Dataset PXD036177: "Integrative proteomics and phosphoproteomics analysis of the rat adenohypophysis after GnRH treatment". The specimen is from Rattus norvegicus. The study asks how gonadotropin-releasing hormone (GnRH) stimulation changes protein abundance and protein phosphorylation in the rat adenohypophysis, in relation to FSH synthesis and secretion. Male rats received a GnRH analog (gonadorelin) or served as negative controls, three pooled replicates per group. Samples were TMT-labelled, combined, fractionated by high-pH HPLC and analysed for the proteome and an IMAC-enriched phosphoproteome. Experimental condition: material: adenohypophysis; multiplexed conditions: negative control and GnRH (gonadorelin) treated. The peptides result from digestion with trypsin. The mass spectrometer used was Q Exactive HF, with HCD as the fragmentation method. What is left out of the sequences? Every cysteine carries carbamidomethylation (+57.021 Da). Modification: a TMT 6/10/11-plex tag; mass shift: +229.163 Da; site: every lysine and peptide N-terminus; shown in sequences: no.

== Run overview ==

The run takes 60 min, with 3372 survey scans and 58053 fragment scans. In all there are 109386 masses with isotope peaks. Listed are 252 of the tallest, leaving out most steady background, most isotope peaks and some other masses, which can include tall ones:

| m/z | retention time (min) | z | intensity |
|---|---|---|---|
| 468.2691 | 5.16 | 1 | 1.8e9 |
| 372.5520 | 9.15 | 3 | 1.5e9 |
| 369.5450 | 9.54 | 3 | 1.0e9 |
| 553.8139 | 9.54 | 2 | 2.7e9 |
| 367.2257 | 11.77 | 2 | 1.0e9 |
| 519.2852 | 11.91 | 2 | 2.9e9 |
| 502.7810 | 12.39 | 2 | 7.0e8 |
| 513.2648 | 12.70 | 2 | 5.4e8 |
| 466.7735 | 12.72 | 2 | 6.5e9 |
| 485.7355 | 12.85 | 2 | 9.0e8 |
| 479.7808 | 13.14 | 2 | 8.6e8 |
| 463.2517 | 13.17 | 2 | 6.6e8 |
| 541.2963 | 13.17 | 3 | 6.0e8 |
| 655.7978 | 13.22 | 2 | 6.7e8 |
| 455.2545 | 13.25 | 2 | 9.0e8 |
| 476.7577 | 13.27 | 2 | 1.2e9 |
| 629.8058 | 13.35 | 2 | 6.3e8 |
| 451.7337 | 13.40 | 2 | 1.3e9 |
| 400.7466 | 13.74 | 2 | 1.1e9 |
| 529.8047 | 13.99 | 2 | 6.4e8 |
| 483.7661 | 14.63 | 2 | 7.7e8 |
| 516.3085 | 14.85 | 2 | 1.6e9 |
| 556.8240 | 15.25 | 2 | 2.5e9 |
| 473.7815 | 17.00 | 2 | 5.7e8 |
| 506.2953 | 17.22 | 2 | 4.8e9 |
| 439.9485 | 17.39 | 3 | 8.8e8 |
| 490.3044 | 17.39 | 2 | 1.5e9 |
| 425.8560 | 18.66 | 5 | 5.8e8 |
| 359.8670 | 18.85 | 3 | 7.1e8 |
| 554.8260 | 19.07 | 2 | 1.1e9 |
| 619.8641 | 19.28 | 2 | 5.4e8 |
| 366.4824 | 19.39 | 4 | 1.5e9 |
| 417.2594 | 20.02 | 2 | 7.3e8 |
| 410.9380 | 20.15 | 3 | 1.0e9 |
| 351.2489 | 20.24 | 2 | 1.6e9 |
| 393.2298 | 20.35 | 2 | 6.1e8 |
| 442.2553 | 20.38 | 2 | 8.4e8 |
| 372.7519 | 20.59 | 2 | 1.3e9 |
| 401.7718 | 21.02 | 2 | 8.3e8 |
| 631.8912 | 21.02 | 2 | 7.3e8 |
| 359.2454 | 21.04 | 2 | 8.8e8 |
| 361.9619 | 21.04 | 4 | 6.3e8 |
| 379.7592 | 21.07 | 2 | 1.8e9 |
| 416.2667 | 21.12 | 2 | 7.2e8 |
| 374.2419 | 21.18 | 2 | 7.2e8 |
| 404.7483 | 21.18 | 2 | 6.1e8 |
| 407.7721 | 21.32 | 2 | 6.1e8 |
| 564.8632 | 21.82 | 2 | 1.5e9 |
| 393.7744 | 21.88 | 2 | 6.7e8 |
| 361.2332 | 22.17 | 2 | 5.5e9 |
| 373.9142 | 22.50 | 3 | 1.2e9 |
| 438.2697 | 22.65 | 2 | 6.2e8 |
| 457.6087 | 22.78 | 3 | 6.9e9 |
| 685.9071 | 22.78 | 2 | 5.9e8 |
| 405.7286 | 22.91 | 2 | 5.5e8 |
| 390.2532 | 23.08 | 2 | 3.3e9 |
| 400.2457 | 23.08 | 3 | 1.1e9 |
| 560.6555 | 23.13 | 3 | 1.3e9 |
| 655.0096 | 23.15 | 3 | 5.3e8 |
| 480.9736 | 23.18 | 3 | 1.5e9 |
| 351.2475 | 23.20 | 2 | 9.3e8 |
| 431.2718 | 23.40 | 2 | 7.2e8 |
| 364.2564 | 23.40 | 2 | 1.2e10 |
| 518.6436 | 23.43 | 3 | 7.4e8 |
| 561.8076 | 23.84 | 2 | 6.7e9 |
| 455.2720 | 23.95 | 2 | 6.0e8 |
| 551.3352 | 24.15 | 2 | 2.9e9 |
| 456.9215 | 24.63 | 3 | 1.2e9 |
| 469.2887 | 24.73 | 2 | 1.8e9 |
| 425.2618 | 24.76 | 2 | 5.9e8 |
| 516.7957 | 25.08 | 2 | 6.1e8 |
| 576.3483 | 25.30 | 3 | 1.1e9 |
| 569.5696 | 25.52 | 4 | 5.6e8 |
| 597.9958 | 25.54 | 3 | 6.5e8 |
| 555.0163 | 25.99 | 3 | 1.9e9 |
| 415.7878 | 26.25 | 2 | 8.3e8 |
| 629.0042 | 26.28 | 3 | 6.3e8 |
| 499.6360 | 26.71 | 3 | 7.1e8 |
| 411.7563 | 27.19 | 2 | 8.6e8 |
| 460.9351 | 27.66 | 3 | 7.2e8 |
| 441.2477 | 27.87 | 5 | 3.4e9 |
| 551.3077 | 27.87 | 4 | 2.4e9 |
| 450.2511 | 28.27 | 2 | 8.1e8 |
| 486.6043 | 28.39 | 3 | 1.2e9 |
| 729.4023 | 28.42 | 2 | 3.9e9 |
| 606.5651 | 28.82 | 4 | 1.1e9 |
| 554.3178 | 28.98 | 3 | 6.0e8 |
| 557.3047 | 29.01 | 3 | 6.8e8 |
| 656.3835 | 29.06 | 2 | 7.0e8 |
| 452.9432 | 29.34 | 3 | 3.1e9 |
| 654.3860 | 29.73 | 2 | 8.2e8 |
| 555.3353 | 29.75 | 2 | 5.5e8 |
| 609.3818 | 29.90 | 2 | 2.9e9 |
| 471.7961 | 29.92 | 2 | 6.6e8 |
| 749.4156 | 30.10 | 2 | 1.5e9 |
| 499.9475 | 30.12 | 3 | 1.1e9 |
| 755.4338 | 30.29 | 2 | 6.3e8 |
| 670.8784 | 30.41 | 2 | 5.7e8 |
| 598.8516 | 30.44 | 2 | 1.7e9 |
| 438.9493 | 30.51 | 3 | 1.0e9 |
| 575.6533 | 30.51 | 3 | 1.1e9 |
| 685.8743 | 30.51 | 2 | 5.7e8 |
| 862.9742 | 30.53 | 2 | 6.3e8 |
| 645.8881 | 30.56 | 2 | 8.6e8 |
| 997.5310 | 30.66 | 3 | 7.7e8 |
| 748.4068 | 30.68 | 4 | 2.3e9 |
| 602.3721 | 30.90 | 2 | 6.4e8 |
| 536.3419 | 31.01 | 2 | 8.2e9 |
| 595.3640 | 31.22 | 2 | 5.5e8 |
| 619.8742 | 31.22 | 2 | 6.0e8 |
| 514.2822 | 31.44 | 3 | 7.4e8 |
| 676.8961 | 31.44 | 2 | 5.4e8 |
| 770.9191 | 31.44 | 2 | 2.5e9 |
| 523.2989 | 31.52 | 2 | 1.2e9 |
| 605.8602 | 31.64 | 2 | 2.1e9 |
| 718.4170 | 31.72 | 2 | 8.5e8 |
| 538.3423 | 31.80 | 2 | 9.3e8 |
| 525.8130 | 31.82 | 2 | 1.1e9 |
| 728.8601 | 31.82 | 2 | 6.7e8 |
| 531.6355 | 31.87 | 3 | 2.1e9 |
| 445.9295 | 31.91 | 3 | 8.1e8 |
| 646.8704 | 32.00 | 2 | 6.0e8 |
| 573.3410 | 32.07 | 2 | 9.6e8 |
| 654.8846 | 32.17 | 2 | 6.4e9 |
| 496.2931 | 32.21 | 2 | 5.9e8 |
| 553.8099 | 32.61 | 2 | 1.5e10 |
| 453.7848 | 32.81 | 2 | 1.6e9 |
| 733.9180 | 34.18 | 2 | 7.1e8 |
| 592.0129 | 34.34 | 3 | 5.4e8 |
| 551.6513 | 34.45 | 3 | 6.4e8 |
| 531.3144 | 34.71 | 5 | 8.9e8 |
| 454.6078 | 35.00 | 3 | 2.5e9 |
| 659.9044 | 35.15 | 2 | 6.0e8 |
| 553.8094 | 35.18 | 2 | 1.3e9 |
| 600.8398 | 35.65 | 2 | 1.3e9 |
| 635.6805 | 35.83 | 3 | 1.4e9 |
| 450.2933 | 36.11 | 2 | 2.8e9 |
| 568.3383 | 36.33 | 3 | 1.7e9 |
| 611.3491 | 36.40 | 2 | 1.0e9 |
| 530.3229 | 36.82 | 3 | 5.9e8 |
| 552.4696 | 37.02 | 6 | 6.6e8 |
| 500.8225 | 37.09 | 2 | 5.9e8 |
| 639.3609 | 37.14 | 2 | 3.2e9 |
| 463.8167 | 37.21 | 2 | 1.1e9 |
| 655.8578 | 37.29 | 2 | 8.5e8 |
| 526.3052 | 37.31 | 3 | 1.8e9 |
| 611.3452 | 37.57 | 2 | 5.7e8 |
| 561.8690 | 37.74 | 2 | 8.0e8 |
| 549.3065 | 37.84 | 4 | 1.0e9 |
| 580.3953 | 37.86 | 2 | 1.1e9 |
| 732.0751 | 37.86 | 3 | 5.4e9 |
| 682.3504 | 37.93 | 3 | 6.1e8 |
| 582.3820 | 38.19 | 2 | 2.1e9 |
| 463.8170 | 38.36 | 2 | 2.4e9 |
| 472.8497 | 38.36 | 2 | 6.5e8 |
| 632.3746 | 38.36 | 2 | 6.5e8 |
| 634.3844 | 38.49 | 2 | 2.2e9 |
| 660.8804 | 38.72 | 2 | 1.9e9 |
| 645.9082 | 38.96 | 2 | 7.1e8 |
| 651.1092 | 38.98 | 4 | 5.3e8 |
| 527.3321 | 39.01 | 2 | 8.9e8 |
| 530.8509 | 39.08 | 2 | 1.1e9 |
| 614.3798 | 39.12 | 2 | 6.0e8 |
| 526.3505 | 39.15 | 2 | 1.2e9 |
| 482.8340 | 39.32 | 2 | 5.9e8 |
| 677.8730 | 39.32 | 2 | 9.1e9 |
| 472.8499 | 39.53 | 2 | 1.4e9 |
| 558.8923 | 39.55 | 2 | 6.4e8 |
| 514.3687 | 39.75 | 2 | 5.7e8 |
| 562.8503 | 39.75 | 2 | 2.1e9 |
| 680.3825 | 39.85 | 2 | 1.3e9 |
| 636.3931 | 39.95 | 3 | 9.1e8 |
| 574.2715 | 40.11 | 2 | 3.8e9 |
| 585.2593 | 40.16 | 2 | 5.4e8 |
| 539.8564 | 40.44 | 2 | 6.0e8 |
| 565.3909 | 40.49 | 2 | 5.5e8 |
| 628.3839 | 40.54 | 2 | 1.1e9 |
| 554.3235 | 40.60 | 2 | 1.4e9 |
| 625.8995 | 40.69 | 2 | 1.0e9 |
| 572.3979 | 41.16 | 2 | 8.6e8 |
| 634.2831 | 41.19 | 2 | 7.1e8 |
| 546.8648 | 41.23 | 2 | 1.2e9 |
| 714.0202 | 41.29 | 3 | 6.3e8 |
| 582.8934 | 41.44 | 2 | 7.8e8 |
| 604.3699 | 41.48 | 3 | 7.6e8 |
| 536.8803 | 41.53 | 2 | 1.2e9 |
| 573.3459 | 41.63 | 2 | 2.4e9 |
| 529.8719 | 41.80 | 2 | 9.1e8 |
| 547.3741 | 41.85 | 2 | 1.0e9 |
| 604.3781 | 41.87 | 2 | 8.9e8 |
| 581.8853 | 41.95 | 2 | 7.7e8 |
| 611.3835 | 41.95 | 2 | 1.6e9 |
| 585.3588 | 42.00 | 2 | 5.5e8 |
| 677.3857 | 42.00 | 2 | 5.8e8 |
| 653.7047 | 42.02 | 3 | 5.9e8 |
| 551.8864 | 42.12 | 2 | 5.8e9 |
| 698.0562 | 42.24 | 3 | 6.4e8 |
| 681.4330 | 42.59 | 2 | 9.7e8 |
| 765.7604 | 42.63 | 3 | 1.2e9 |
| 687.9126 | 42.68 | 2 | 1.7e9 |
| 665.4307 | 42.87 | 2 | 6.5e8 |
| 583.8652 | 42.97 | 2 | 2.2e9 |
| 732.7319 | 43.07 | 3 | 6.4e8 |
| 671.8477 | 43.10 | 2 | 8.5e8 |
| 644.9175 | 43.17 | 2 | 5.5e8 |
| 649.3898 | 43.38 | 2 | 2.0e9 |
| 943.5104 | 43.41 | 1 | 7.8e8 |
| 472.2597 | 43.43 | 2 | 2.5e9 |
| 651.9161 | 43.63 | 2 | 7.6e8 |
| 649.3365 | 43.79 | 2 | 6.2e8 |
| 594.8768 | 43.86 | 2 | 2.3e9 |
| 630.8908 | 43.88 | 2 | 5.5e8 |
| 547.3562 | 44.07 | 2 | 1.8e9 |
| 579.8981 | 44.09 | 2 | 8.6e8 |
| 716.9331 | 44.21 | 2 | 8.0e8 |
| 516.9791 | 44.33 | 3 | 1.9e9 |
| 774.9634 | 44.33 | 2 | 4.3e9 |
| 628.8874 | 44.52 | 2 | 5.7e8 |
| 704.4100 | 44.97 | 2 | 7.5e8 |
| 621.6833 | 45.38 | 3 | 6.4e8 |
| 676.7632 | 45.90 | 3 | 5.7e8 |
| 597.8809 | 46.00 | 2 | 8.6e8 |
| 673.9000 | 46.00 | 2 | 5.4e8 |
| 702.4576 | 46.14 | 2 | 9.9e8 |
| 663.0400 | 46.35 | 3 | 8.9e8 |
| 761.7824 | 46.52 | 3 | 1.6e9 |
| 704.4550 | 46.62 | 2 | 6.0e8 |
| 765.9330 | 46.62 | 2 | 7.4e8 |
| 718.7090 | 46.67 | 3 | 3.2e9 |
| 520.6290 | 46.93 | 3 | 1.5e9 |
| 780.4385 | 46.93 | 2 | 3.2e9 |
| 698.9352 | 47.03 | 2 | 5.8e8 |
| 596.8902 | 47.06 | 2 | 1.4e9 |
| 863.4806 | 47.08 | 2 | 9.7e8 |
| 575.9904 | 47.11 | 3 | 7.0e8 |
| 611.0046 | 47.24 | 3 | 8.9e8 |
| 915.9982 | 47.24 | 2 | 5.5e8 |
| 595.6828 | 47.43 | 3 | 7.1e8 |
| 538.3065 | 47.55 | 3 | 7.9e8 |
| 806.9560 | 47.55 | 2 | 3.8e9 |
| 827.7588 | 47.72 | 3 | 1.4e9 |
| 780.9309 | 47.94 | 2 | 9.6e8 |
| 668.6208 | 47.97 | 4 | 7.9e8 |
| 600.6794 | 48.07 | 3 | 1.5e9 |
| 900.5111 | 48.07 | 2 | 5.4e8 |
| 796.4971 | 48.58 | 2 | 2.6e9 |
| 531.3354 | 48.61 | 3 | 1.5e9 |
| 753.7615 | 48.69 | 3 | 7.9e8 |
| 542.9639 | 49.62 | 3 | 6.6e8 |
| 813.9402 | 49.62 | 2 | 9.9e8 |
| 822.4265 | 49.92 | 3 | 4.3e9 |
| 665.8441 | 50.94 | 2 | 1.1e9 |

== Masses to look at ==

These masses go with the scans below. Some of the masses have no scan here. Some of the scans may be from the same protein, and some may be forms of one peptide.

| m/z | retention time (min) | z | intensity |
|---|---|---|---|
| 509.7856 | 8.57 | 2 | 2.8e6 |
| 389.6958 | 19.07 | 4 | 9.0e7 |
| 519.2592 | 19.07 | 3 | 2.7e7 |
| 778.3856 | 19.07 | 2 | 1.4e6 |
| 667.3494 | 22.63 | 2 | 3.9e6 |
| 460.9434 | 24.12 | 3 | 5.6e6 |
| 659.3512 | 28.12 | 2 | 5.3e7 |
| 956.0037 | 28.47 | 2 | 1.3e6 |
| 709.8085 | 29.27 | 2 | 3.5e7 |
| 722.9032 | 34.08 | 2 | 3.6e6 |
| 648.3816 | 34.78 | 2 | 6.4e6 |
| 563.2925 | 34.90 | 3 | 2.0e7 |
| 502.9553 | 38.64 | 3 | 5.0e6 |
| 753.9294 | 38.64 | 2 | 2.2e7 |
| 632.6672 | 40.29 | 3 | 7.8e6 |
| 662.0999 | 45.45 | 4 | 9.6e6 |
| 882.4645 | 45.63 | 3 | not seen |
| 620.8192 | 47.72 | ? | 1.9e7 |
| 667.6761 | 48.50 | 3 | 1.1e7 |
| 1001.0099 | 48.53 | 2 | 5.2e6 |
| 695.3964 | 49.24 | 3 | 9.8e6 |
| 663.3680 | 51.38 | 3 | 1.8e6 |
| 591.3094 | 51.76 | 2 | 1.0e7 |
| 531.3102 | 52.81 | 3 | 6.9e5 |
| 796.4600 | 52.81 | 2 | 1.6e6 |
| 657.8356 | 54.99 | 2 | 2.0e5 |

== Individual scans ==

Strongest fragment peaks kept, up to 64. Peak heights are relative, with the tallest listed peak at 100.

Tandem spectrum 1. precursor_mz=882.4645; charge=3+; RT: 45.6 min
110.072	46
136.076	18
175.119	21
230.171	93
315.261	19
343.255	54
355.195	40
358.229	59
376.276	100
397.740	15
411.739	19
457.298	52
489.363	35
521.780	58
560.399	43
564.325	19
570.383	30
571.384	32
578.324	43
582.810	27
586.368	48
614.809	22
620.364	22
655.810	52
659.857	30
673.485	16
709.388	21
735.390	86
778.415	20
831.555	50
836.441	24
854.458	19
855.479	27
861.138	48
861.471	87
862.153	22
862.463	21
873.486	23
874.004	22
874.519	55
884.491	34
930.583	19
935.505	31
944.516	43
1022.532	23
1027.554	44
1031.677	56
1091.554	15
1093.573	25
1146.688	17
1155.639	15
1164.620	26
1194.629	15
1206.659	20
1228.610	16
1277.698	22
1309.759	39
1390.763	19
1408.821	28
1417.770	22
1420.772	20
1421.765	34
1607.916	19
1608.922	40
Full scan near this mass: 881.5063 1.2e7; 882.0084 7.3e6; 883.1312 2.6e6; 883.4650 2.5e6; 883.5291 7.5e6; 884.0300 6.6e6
Labelled peaks:
175.119	y1 +R
586.368	y5
873.486	y8 +TAD
944.516	y9 +A
1091.554	y10 +M[Oxidation]
1228.610	y11 +H
614.809	y11 2+
709.388	b4
355.195	b4 2+
411.739	b5 2+ +I
521.780	b7 2+ +YG
1155.639	b8 +L
578.324	b8 2+
659.857	b9 2+ +Y
1417.770	b10 +V
855.479	y8-H2O
1027.554	y10-CH4SO
1164.620	y11-CH4SO
582.810	y11-CH4SO 2+
110.072	H immonium
136.076	Y immonium
230.171	cleaved tag
Peptide: DIHNIYGLYVHM[Oxidation]ATADGLIQR, 98%
From: Glucosidase II alpha subunit (Ganab, D3ZAN3)

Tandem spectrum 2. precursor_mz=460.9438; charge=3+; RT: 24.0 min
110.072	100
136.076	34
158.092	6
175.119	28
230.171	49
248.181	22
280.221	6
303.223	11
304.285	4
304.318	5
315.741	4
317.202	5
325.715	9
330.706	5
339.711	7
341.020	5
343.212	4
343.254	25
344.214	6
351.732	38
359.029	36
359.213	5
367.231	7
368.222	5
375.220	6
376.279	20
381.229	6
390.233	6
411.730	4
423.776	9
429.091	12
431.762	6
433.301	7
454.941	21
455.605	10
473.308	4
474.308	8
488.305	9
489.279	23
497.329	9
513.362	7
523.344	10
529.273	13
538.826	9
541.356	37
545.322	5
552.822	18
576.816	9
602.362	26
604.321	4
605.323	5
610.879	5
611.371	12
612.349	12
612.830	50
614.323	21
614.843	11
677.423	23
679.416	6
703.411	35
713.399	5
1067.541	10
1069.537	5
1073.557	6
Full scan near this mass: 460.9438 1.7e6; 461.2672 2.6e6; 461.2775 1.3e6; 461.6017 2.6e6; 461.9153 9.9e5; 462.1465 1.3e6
Labelled peaks:
175.119	y1 +R
489.279	y4 +NTV
602.362	y5 +I
703.411	y6 +T
343.254	b1 +L
541.356	b3 +PT
339.711	b4 2+ +H
390.233	b5 2+ +T
158.092	y1-NH3
411.730	y7-H2O 2+
523.344	b3-H2O
330.706	b4-H2O 2+
381.229	b5-H2O 2+
545.322	b8-H2O 2+
513.362	a3
454.941	p-H2O 3+
110.072	H immonium
230.171	cleaved tag
Peptide: LPTHTINTVR, 99%
From: Mitochondrial Rho GTPase 2 (Rhot2, Q7TSA0)

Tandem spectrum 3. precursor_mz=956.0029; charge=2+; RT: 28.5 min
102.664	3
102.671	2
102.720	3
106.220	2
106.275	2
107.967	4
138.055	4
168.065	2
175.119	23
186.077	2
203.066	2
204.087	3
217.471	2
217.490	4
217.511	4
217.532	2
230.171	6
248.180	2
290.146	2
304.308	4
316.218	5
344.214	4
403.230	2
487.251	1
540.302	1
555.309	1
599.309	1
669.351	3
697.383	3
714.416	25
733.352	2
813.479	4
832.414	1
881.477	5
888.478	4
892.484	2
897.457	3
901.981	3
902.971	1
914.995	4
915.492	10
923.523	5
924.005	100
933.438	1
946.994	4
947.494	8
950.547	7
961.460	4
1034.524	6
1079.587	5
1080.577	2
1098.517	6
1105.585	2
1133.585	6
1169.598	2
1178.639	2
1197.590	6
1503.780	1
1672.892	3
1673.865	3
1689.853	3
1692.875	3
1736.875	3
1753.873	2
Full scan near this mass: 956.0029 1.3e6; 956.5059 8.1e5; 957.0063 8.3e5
Labelled peaks:
175.119	y1 +R
290.146	y2 +D
403.230	y3 +L
714.416	y6 +PLT
813.479	y7 +V
950.547	y8 +H
1079.587	y9 +E
540.302	y9 2+
1178.639	y10 +V
344.214	b1 +N
733.352	b4 +M[Oxidation]QN
832.414	b5 +V
961.460	b6 +E
1098.517	b7 +H
1197.590	b8 +V
1736.875	b13
487.251	y4-NH3
697.383	y6-NH3
555.309	b3-CH4SO
669.351	b4-CH4SO
897.457	b6-CH4SO
1034.524	b7-CH4SO
1133.585	b8-CH4SO
1672.892	b13-CH4SO
316.218	a1
1169.598	a8
924.005	p-CH4SO 2+
946.994	p-H2O 2+
947.494	p-NH3 2+
230.171	cleaved tag
Peptide: NM[Oxidation]QNVEHVPLTLDR, 99%
From: Proteasome subunit beta type-1 (Psmb1, P18421)

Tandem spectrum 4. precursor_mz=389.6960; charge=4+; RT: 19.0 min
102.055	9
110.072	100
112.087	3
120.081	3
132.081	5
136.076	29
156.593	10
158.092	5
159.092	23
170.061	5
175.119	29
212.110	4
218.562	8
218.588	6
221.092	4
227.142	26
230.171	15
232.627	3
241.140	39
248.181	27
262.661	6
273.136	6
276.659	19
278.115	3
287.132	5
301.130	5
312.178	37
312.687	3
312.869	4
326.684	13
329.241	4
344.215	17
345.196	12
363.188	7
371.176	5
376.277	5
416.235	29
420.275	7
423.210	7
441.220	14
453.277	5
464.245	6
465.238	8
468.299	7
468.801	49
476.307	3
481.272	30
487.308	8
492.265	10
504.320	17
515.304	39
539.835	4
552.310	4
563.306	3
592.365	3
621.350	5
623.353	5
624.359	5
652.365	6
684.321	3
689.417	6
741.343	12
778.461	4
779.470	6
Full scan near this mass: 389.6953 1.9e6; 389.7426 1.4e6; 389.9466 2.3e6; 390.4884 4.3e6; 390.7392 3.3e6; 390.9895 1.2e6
Labelled peaks:
175.119	y1 +R
312.178	y2 +H
156.593	y2 2+
441.220	y3 +E
684.321	y5 +GW
741.343	y6 +G
371.176	y6 2+
345.196	b1 +D
416.235	b2 +A
515.304	b3 +V
652.365	b4 +H
326.684	b4 2+
465.238	b7 2+ +YGG
158.092	y1-NH3
423.210	y3-H2O
212.110	y3-H2O 2+
487.308	a3
221.092	internal YG
273.136	internal HY-CO
278.115	internal YGG
301.130	internal HY
102.055	E immonium
110.072	H immonium
112.087	R-NH3 immonium
136.076	Y immonium
159.092	W immonium
230.171	cleaved tag
Peptide: DAVHYGGWEHR, 99%
From: Glucosidase II alpha subunit (Ganab, D3ZAN3)

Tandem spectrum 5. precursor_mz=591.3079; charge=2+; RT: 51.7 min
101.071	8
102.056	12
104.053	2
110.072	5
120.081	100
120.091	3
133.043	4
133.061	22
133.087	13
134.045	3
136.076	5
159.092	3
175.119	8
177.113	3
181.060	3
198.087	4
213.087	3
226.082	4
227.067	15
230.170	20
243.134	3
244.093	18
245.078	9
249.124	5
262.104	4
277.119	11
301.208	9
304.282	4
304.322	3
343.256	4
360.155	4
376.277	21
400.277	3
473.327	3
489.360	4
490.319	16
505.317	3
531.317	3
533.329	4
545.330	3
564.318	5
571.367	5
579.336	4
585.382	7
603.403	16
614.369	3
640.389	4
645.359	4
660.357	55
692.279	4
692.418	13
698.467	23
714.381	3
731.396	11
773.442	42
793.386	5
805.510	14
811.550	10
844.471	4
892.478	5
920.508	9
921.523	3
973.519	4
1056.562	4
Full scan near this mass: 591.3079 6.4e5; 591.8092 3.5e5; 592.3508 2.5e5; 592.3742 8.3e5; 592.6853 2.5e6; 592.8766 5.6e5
Labelled peaks: no ion series assigned
Peptide: no reliable match

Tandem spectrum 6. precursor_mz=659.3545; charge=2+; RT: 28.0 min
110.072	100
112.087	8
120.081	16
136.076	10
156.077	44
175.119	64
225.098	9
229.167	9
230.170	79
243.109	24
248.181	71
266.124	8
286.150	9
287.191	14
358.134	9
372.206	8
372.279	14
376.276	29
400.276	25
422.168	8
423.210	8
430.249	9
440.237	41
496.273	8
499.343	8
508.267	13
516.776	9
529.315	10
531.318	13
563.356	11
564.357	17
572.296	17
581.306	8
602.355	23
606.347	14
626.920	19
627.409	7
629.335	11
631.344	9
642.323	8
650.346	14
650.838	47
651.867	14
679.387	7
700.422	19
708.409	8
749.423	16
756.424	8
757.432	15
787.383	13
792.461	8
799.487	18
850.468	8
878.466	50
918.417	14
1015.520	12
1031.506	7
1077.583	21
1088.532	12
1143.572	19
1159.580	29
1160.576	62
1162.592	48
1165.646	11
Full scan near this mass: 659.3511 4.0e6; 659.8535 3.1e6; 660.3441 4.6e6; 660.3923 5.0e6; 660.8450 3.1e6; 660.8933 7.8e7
Labelled peaks:
175.119	y1 +R
440.237	y3 +HQ
787.383	y6 +AFE
918.417	y7 +M
1031.506	y8 +L
287.191	b1 +G
400.276	b2 +L
531.318	b3 +M
602.355	b4 +A
749.423	b5 +F
878.466	b6 +E
1015.520	b7 +H
508.267	b7 2+
1143.572	b8 +Q
572.296	b8 2+
286.150	y2-NH3
423.210	y3-NH3
372.279	a2
850.468	a6
650.346	p-H2O 2+
650.838	p-NH3 2+
266.124	internal HQ
110.072	H immonium
112.087	R-NH3 immonium
120.081	F immonium
230.170	cleaved tag
Peptide: GLMAFEHQR, 99%
From: Glucosidase II alpha subunit (Ganab, D3ZAN3)

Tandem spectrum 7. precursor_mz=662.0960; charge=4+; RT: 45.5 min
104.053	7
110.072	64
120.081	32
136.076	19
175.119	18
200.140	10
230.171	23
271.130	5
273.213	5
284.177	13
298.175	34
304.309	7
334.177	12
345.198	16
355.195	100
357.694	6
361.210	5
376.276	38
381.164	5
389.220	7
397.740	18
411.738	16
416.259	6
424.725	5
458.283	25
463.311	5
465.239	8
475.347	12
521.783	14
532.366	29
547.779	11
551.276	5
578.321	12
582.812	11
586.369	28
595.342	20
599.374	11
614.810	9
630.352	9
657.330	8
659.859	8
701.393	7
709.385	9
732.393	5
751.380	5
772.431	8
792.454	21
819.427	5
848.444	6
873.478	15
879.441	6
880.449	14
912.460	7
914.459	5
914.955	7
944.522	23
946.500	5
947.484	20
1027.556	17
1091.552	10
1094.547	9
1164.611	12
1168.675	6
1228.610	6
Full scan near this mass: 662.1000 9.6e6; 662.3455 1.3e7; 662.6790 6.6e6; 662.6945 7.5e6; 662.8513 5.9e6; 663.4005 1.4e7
The same neutral mass as scan 1, at another charge and at about the same time. The peaks in common include scan 1's b9 2+, y1, y5, y8, y9, y10, y11 and y11 2+.
Labelled peaks:
175.119	y1 +R
416.259	y3 +IQ
586.369	y5 +GL
701.393	y6 +D
772.431	y7 +A
873.478	y8 +T
944.522	y9 +A
1091.552	y10 +M[Oxidation]
1228.610	y11 +H
614.810	y11 2+
912.460	y16 2+
1094.547	y19 2+ +HNI
547.779	y19 4+
345.198	b1 +D
458.283	b2 +I
595.342	b3 +H
298.175	b3 2+
709.385	b4 +N
355.195	b4 2+
411.738	b5 2+ +I
521.783	b7 2+ +YG
578.321	b8 2+ +L
659.859	b9 2+ +Y
1027.556	y10-CH4SO
1164.611	y11-CH4SO
582.812	y11-CH4SO 2+
334.177	internal IYG
104.053	M immonium
110.072	H immonium
136.076	Y immonium
230.171	cleaved tag
Peptide: DIHNIYGLYVHM[Oxidation]ATADGLIQR, 90%
From: Glucosidase II alpha subunit (Ganab, D3ZAN3)
Another precursor seems to contribute: VMNTGSQFVMEGVK, charge 3, m/z 662.36; its peaks: y1 376.276, y2 475.347, y3 532.366, b5 732.393, y5 792.454, b6 819.427, b7 947.484

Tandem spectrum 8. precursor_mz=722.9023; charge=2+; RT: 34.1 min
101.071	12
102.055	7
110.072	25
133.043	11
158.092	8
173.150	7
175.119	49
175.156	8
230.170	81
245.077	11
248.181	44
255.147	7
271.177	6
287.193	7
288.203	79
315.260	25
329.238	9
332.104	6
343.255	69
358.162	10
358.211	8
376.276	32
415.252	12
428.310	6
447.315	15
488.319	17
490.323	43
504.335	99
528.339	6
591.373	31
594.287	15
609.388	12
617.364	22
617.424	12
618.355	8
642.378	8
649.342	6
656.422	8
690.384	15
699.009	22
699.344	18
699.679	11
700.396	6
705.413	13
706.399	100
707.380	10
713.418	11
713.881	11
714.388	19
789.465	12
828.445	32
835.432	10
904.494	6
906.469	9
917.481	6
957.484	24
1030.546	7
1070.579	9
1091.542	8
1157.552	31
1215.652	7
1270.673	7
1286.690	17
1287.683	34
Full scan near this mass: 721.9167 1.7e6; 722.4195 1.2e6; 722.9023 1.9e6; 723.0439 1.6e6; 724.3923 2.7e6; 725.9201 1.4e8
Labelled peaks:
175.119	y1 +R
288.203	y2 +L
488.319	y4 +IS
617.364	y5 +E
917.481	y8 +NAD
1030.546	y9 +L
287.193	b1 +G
415.252	b2 +Q
528.339	b3 +L
642.378	b4 +N
713.418	b5 +A
828.445	b6 +D
957.484	b7 +E
1070.579	b8 +I
1270.673	b10 +SL
158.092	y1-NH3
271.177	y2-NH3
358.211	y3-NH3
714.388	p-NH3 2+
358.162	internal DEI
101.071	Q immonium
102.055	E immonium
230.170	cleaved tag
Peptide: GQLNADEISLR, 99%
From: Eukaryotic translation initiation factor 4 gamma 2 (Eif4g2, A0ABZ3NNC4)

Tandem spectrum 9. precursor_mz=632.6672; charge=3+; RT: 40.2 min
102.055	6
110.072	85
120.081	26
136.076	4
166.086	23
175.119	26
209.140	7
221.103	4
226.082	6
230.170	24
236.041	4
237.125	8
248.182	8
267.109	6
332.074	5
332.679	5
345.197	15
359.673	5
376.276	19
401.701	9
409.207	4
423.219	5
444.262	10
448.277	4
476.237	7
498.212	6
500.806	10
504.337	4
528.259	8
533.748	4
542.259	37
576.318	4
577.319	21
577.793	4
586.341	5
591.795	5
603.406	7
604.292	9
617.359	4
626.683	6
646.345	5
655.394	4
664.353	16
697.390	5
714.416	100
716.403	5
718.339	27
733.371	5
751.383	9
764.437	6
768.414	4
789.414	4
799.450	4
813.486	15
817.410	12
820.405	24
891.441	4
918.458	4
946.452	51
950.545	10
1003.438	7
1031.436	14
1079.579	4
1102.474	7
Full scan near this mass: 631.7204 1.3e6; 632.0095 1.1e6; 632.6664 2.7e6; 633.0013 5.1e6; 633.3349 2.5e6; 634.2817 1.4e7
Relative to scan 3, this peptide measures about 15.01 Da lighter. Recurring here: that scan's y1, y6, y7, y8 and y9. Shifted by that mass: that scan's b4 to 718.339, b5 to 817.410, b6 to 946.452.
Labelled peaks:
175.119	y1 +R
617.359	y5
714.416	y6 +P
813.486	y7 +V
950.545	y8 +H
1079.579	y9 +E
345.197	b1 +N[Deamidated]
476.237	b2 +M
604.292	b3 +Q
718.339	b4 +N
817.410	b5 +V
946.452	b6 +E
542.259	b7 2+ +H
591.795	b8 2+ +V
697.390	y6-NH3
533.748	b7-NH3 2+
789.414	a5
918.458	a6
267.109	internal EH
102.055	E immonium
110.072	H immonium
230.170	cleaved tag
Peptide: N[Deamidated]MQNVEHVPLTLDR, 99%
From: Proteasome subunit beta type-1 (Psmb1, P18421)

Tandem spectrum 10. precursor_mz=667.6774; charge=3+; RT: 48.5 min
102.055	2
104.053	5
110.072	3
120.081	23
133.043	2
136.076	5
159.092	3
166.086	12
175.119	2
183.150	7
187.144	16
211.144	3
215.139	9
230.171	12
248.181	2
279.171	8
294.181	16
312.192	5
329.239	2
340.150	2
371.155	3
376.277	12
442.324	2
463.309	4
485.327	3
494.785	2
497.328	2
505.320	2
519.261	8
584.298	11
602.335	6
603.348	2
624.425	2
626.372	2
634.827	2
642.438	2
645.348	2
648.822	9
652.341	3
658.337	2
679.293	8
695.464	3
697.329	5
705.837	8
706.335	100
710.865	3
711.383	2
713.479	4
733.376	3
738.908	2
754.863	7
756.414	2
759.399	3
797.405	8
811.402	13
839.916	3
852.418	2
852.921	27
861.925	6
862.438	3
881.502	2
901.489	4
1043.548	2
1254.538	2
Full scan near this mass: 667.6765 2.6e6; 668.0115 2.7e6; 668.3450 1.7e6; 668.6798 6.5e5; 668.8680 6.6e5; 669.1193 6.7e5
Labelled peaks:
166.086	y1 +F
279.171	y2 +L
519.261	b3 +SSD
679.293	b4 +C
584.298	b6 2+ +MK
648.822	b7 2+ +E
706.335	b8 2+ +D
754.863	b9 2+ +P
811.402	b10 2+ +I
861.925	b11 2+ +T
697.329	b8-H2O 2+
852.921	b11-H2O 2+
183.150	internal PI-CO
187.144	internal IT-CO
211.144	internal PI
215.139	internal IT
294.181	internal PIT-H2O
312.192	internal PIT
602.335	internal KED
733.376	internal MKED
102.055	E immonium
104.053	M immonium
120.081	F immonium
133.043	C(cam) immonium
230.171	cleaved tag
Peptide: SSDCMKEDPITLF, 99%
From: Glucosidase II alpha subunit (Ganab, D3ZAN3)

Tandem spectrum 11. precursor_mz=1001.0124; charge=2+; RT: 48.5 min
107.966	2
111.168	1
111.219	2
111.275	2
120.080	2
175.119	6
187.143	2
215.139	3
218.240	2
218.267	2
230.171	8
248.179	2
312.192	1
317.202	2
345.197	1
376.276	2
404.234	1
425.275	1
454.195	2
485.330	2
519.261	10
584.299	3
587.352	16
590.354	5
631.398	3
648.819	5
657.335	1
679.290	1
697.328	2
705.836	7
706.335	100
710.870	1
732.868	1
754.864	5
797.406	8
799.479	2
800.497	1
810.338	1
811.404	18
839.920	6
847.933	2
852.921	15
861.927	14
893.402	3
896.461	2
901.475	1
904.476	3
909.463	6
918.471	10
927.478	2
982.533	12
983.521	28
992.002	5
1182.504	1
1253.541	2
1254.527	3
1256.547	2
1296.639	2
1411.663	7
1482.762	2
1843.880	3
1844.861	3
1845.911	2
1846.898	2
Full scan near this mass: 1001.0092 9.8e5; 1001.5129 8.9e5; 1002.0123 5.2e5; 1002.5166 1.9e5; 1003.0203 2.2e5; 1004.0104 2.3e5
Same neutral mass as scan 10, at another charge and at about the same time. Recurring here: that scan's b3, b4, b6 2+, b7 2+, b8 2+, b9 2+, b10 2+ and b11 2+.
Labelled peaks:
590.354	y5
1482.762	y10
317.202	b1 +S
404.234	b2 +S
519.261	b3 +D
679.290	b4 +C
810.338	b5 +M
584.299	b6 2+ +K
1296.639	b7 +E
648.819	b7 2+
1411.663	b8 +D
706.335	b8 2+
754.864	b9 2+ +P
811.404	b10 2+ +I
861.927	b11 2+ +T
918.471	b12 2+ +L
732.868	y10-H2O 2+
697.328	b8-H2O 2+
852.921	b11-H2O 2+
909.463	b12-H2O 2+
992.002	p-H2O 2+
187.143	internal IT-CO
215.139	internal IT
312.192	internal PIT
425.275	internal PITL
120.080	F immonium
230.171	cleaved tag
Peptide: SSDCMKEDPITLF, 99%
From: Glucosidase II alpha subunit (Ganab, D3ZAN3)

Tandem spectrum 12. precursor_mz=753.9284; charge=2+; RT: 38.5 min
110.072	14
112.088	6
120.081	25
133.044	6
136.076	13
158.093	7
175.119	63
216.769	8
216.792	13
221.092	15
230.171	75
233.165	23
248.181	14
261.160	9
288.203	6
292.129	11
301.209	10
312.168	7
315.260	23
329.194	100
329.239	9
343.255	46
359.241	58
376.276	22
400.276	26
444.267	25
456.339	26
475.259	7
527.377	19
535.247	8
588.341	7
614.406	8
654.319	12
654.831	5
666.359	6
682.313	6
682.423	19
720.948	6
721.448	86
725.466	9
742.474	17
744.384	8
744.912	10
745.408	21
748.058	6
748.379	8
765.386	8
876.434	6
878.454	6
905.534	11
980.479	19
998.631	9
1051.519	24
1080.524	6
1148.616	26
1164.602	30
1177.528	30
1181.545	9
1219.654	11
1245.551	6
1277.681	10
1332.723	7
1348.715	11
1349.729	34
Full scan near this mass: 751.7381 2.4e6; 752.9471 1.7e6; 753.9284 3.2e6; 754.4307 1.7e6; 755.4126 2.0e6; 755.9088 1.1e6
Labelled peaks:
175.119	y1 +R
288.203	y2 +I
359.241	y3 +A
765.386	y6 +YQD
980.479	y8 +SQ
1051.519	y9 +A
1164.602	y10 +L
343.255	b1 +L
456.339	b2 +L
527.377	b3 +A
614.406	b4 +S
742.474	b5 +Q
905.534	b6 +Y
1148.616	b8 +QD
1219.654	b9 +A
158.093	y1-NH3
315.260	a1
745.408	p-NH3 2+
112.088	R-NH3 immonium
136.076	Y immonium
230.171	cleaved tag
Peptide: LLASQYQDAIR, 99%
From: Glucosidase II alpha subunit (Ganab, D3ZAN3)

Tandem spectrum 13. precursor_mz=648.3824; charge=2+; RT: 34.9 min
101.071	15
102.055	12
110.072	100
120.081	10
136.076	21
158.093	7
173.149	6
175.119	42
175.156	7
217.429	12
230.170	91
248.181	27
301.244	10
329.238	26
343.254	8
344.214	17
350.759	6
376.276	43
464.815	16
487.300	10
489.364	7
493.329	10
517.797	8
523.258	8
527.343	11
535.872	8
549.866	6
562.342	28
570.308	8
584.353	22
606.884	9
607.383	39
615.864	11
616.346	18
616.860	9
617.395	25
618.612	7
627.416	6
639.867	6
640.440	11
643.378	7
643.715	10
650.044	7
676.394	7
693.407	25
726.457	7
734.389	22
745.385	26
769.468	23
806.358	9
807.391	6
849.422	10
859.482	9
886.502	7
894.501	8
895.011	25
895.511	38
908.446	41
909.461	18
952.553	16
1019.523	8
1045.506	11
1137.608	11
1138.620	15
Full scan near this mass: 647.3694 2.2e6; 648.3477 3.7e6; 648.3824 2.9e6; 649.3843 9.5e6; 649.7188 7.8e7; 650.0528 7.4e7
Labelled peaks:
175.119	y1 +R
726.457	y6
952.553	y8 +PE
344.214	b1 +N
570.308	b3 +PE
158.093	y1-NH3
639.867	p-NH3 2+
102.055	E immonium
230.170	cleaved tag
Peptide: NPEPELLVR, 90%
From: Glucosidase II alpha subunit (Ganab, D3ZAN3)

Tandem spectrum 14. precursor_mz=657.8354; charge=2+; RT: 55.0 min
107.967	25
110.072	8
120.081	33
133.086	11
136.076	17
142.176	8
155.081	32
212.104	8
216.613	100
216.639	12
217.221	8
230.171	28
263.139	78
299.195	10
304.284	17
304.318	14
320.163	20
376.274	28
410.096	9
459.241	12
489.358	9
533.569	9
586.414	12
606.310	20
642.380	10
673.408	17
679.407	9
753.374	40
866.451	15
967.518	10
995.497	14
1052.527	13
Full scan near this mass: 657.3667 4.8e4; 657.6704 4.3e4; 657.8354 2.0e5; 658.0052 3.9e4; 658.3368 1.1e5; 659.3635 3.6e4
Labelled peaks:
263.139	y2 +PF
320.163	y3 +G
459.241	b2 +ND
606.310	b3 +F
753.374	b4 +F
866.451	b5 +L
995.497	b6 +E
1052.527	b7 +G
120.081	F immonium
230.171	cleaved tag
Peptide: NDFFLEGPF, 99%
From: Eukaryotic translation initiation factor 4 gamma 2 (Eif4g2, A0ABZ3NNC4)

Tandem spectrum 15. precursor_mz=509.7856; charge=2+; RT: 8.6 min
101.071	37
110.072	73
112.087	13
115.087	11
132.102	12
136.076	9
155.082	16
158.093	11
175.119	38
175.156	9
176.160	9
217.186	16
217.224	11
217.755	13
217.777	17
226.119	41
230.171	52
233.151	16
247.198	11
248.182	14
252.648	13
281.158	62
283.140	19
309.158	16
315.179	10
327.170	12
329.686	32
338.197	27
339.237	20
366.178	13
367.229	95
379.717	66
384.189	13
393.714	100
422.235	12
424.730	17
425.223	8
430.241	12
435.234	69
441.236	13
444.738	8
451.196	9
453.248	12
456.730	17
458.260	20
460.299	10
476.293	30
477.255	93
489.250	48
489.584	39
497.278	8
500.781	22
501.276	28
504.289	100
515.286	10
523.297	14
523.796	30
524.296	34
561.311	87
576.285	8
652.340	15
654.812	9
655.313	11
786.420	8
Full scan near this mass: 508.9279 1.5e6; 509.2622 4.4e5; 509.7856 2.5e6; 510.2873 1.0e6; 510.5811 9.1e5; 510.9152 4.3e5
Labelled peaks:
132.102	y1 +L
233.151	y2 +T
458.260	y4 +PQ
515.286	y5 +G
652.340	y6 +H
367.229	b1 +H
504.289	b2 +H
561.311	b3 +G
329.686	b4 2+ +P
786.420	b5 +Q
393.714	b5 2+
441.236	y4-NH3
497.278	y5-H2O
435.234	b6-H2O 2+
339.237	a1
476.293	a2
500.781	p-H2O 2+
501.276	p-NH3 2+
155.082	internal GP
226.119	internal PQ
283.140	internal GPQ
384.189	internal GPQT
101.071	Q immonium
110.072	H immonium
230.171	cleaved tag
Peptide: HHGPQTL, 98%
From: Glucosidase II alpha subunit (Ganab, D3ZAN3)

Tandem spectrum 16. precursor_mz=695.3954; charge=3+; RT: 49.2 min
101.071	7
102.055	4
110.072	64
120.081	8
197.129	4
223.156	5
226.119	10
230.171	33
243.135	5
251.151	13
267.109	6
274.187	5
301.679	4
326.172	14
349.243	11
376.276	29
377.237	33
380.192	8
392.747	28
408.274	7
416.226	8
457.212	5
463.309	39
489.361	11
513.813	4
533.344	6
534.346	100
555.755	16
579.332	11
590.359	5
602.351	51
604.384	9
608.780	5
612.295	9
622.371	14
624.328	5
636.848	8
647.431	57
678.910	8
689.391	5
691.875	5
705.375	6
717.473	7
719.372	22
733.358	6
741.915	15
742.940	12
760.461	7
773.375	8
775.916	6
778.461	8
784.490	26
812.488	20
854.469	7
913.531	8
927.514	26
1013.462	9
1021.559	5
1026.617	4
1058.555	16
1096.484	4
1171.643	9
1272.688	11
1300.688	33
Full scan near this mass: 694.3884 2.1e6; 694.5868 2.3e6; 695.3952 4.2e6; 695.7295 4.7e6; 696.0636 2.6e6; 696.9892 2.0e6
Labelled peaks:
376.276	y1 +K
463.309	y2 +S
534.346	y3 +A
647.431	y4 +L
784.490	y5 +H
392.747	y5 2+
913.531	y6 +E
1026.617	y7 +L
513.813	y7 2+
579.332	y8 2+ +M
1272.688	y9 +N[Deamidated]
636.848	y9 2+
741.915	y11 2+ +PL
854.469	y13 2+ +PQ
377.237	b1 +F
602.351	b3 +PQ
812.488	b5 +PL
927.514	b6 +N[Deamidated]
1058.555	b7 +M
1171.643	b8 +L
1300.688	b9 +E
719.372	b10 2+ +H
775.916	b11 2+ +L
223.156	y2-H2O 2+
349.243	a1
689.391	p-H2O 3+
226.119	internal PQ
243.135	internal LE
251.151	internal HL
267.109	internal EH
326.172	internal PLN[Deamidated]
380.192	internal LEH
457.212	internal PLN[Deamidated]M
101.071	Q immonium
102.055	E immonium
110.072	H immonium
120.081	F immonium
230.171	cleaved tag
Peptide: FPQPLN[Deamidated]MLEHLASK, 99%
From: Glucosidase II alpha subunit (Ganab, D3ZAN3)

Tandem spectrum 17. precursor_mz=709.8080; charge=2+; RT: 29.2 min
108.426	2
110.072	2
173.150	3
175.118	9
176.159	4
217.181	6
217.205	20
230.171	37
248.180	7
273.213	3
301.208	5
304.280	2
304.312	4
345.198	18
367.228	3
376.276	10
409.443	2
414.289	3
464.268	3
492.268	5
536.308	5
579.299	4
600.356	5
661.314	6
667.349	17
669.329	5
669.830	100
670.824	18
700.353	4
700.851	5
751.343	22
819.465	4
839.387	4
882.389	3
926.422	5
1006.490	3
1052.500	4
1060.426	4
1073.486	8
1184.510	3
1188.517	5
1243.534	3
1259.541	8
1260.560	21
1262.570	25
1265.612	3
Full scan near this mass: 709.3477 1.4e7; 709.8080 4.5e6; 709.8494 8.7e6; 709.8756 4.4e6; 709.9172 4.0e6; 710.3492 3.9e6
Labelled peaks: no ion series assigned
Peptide: no confident match
Several fragments fit a peptide of similar m/z: DFSGDMCK, charge 2, m/z 709.35; its peaks: y1 376.276, b2 492.268, y2 536.308, b3 579.299, y3 667.349, b5 751.343, b6 882.389, y6 926.422

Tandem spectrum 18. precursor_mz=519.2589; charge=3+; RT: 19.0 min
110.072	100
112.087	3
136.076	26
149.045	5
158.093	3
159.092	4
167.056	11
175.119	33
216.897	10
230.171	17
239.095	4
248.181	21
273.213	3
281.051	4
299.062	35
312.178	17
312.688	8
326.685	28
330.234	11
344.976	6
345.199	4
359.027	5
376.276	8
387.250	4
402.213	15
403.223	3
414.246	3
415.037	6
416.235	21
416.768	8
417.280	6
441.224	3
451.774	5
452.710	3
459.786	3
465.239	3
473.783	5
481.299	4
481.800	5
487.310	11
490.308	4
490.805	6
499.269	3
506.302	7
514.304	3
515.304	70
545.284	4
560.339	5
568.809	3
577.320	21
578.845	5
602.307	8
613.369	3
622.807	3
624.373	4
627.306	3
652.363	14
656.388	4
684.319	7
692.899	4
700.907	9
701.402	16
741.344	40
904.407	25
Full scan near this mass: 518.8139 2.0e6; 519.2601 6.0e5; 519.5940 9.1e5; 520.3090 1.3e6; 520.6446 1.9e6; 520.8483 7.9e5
Same neutral mass as scan 4, in a different charge state and at about the same time. Shared peaks include that scan's b4, b4 2+, b7 2+, y1, y2, y3, y5 and y6.
Labelled peaks:
175.119	y1 +R
312.178	y2 +H
441.224	y3 +E
627.306	y4 +W
684.319	y5 +G
741.344	y6 +G
904.407	y7 +Y
452.710	y7 2+
345.199	b1 +D
416.235	b2 +A
515.304	b3 +V
652.363	b4 +H
326.685	b4 2+
465.239	b7 2+ +YGG
158.093	y1-NH3
487.310	a3
110.072	H immonium
112.087	R-NH3 immonium
136.076	Y immonium
159.092	W immonium
230.171	cleaved tag
Peptide: DAVHYGGWEHR, 99%
From: Glucosidase II alpha subunit (Ganab, D3ZAN3)

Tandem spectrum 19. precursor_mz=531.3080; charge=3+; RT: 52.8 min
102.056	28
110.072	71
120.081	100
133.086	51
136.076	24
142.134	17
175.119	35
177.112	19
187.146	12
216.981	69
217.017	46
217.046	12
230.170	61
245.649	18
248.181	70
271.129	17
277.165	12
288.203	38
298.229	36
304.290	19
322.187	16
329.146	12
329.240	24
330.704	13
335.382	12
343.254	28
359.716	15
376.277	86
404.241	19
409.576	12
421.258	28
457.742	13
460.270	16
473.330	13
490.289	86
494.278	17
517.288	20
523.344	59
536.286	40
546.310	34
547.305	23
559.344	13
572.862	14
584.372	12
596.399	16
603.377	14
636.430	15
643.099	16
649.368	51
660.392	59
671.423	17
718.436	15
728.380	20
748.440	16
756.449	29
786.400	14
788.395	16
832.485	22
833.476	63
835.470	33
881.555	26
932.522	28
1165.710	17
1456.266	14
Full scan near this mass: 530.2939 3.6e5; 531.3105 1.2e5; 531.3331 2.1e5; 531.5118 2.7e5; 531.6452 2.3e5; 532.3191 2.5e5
Labelled peaks:
175.119	y1 +R
322.187	y2 +F
421.258	y3 +V
536.286	y4 +D
649.368	y5 +L
748.440	y6 +V
835.470	y7 +S
932.522	y8 +P
343.254	b1 +L
490.289	b2 +M[Oxidation]
603.377	b3 +L
660.392	b4 +G
596.399	b4-CH4SO
120.081	F immonium
230.170	cleaved tag
Peptide: LM[Oxidation]LGPSVLDVFR, 99%
From: Glucosidase II alpha subunit (Ganab, D3ZAN3)

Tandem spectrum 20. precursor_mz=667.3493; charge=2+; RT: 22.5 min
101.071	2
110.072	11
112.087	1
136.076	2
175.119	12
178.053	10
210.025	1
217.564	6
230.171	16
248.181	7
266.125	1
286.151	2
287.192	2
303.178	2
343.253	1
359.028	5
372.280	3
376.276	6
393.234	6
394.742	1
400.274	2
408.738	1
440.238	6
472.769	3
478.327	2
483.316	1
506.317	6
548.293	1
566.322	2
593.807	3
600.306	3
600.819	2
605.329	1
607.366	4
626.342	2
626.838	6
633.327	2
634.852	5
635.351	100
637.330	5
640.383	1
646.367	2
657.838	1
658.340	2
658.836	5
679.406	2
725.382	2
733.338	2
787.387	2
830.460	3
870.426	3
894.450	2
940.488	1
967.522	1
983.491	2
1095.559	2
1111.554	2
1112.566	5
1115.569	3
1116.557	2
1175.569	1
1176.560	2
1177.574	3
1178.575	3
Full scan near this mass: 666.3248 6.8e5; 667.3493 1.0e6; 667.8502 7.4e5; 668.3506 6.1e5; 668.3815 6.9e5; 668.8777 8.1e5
Against scan 6, the neutral mass is about 15.99 Da heavier. Recurring here: that scan's b1, b2, y1, y3 and y6. Moved by the same mass: scan 6's b6 to 894.450.
Labelled peaks:
175.119	y1 +R
303.178	y2 +Q
440.238	y3 +H
787.387	y6 +AFE
287.192	b1 +G
400.274	b2 +L
894.450	b6
286.151	y2-NH3
870.426	y7-CH4SO
483.316	b3-CH4SO
830.460	b6-CH4SO
967.522	b7-CH4SO
372.280	a2
635.351	p-CH4SO 2+
658.340	p-H2O 2+
658.836	p-NH3 2+
101.071	Q immonium
110.072	H immonium
112.087	R-NH3 immonium
230.171	cleaved tag
Peptide: GLM[Oxidation]AFEHQR, 99%
From: Glucosidase II alpha subunit (Ganab, D3ZAN3)

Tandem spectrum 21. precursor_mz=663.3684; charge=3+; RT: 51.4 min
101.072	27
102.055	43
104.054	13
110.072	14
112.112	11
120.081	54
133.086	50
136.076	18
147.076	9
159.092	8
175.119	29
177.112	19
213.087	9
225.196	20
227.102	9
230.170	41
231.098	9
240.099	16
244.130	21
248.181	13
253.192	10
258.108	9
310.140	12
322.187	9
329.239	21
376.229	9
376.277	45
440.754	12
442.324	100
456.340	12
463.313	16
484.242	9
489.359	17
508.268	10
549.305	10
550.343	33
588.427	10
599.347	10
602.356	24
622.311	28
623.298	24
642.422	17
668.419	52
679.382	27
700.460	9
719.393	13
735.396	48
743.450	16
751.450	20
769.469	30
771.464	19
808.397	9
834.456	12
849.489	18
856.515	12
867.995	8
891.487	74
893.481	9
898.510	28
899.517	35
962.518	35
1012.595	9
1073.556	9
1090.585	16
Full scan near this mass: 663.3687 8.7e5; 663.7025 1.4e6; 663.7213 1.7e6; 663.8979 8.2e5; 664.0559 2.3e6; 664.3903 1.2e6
Labelled peaks:
175.119	y1 +R
322.187	y2 +F
508.268	y3 +W
622.311	y4 +N
735.396	y5 +L
891.487	y7 +GV
962.518	y8 +A
1090.585	y9 +Q
329.239	b1 +V
442.324	b2 +I
668.419	b4 +PE
769.469	b5 +T
898.510	b6 +E
1073.556	y9-NH3
751.450	b5-H2O
213.087	internal ET-H2O
227.102	internal PE
231.098	internal ET
240.099	internal EQ-H2O
258.108	internal EQ
101.072	Q immonium
102.055	E immonium
120.081	F immonium
159.092	W immonium
230.170	cleaved tag
Peptide: VIPETEQAGVLNWFR, 99%
From: Molybdate-anion transporter (Mfsd5, B1WC12)
Another precursor seems to contribute: LLWEQLQGLESSK, charge 3, m/z 663.72; its peaks: y1 376.277, b2 456.340, y3 550.343, b3 642.422, y4 679.382, b4 771.464, y6 849.489, b5 899.517

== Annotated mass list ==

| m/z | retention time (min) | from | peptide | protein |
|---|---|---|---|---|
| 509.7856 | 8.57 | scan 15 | HHGPQTL | Ganab |
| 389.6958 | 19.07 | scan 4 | DAVHYGGWEHR | Ganab |
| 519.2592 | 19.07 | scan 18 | DAVHYGGWEHR | Ganab |
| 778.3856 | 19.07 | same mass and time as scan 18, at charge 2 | DAVHYGGWEHR | Ganab |
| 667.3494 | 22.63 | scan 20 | GLM[Oxidation]AFEHQR | Ganab |
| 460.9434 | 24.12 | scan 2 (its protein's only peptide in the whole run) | LPTHTINTVR | Rhot2 (rests on one peptide) |
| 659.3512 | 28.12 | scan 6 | GLMAFEHQR | Ganab |
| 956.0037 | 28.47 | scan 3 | NM[Oxidation]QNVEHVPLTLDR | Psmb1 |
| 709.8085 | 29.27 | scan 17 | no label | - |
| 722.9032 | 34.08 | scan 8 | GQLNADEISLR | Eif4g2 |
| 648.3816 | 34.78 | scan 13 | NPEPELLVR | Ganab |
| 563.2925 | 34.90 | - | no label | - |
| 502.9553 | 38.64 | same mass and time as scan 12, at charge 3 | LLASQYQDAIR | Ganab |
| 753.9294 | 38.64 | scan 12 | LLASQYQDAIR | Ganab |
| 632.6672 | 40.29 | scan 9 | N[Deamidated]MQNVEHVPLTLDR | Psmb1 |
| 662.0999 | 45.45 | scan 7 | DIHNIYGLYVHM[Oxidation]ATADGLIQR | Ganab |
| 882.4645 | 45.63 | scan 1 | DIHNIYGLYVHM[Oxidation]ATADGLIQR | Ganab |
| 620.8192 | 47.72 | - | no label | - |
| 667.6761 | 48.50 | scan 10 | SSDCMKEDPITLF | Ganab |
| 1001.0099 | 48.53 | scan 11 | SSDCMKEDPITLF | Ganab |
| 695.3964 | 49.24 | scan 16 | FPQPLN[Deamidated]MLEHLASK | Ganab |
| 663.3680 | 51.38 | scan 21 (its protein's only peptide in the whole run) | VIPETEQAGVLNWFR | Mfsd5 (rests on one peptide) |
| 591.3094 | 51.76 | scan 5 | no label | - |
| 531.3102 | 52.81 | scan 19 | LM[Oxidation]LGPSVLDVFR | Ganab |
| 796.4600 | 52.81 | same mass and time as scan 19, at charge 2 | LM[Oxidation]LGPSVLDVFR | Ganab |
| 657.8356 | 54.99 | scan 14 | NDFFLEGPF | Eif4g2 |

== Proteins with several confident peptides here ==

- Scans 1, 4, 6, 7, 10, 11, 12, 13, 15, 16, 18, 19 and 20: 9 peptides of Glucosidase II alpha subunit (Ganab, D3ZAN3). These scans cover residues 174-182, 388-399, 468-481, 581-612, 676-684, 710-720, 807-813 and 841-853 of its 966 residues.
- Scans 8 and 14: 2 peptides of Eukaryotic translation initiation factor 4 gamma 2 (Eif4g2, A0ABZ3NNC4). These scans cover residues 347-355 and 464-474 of its 906 residues.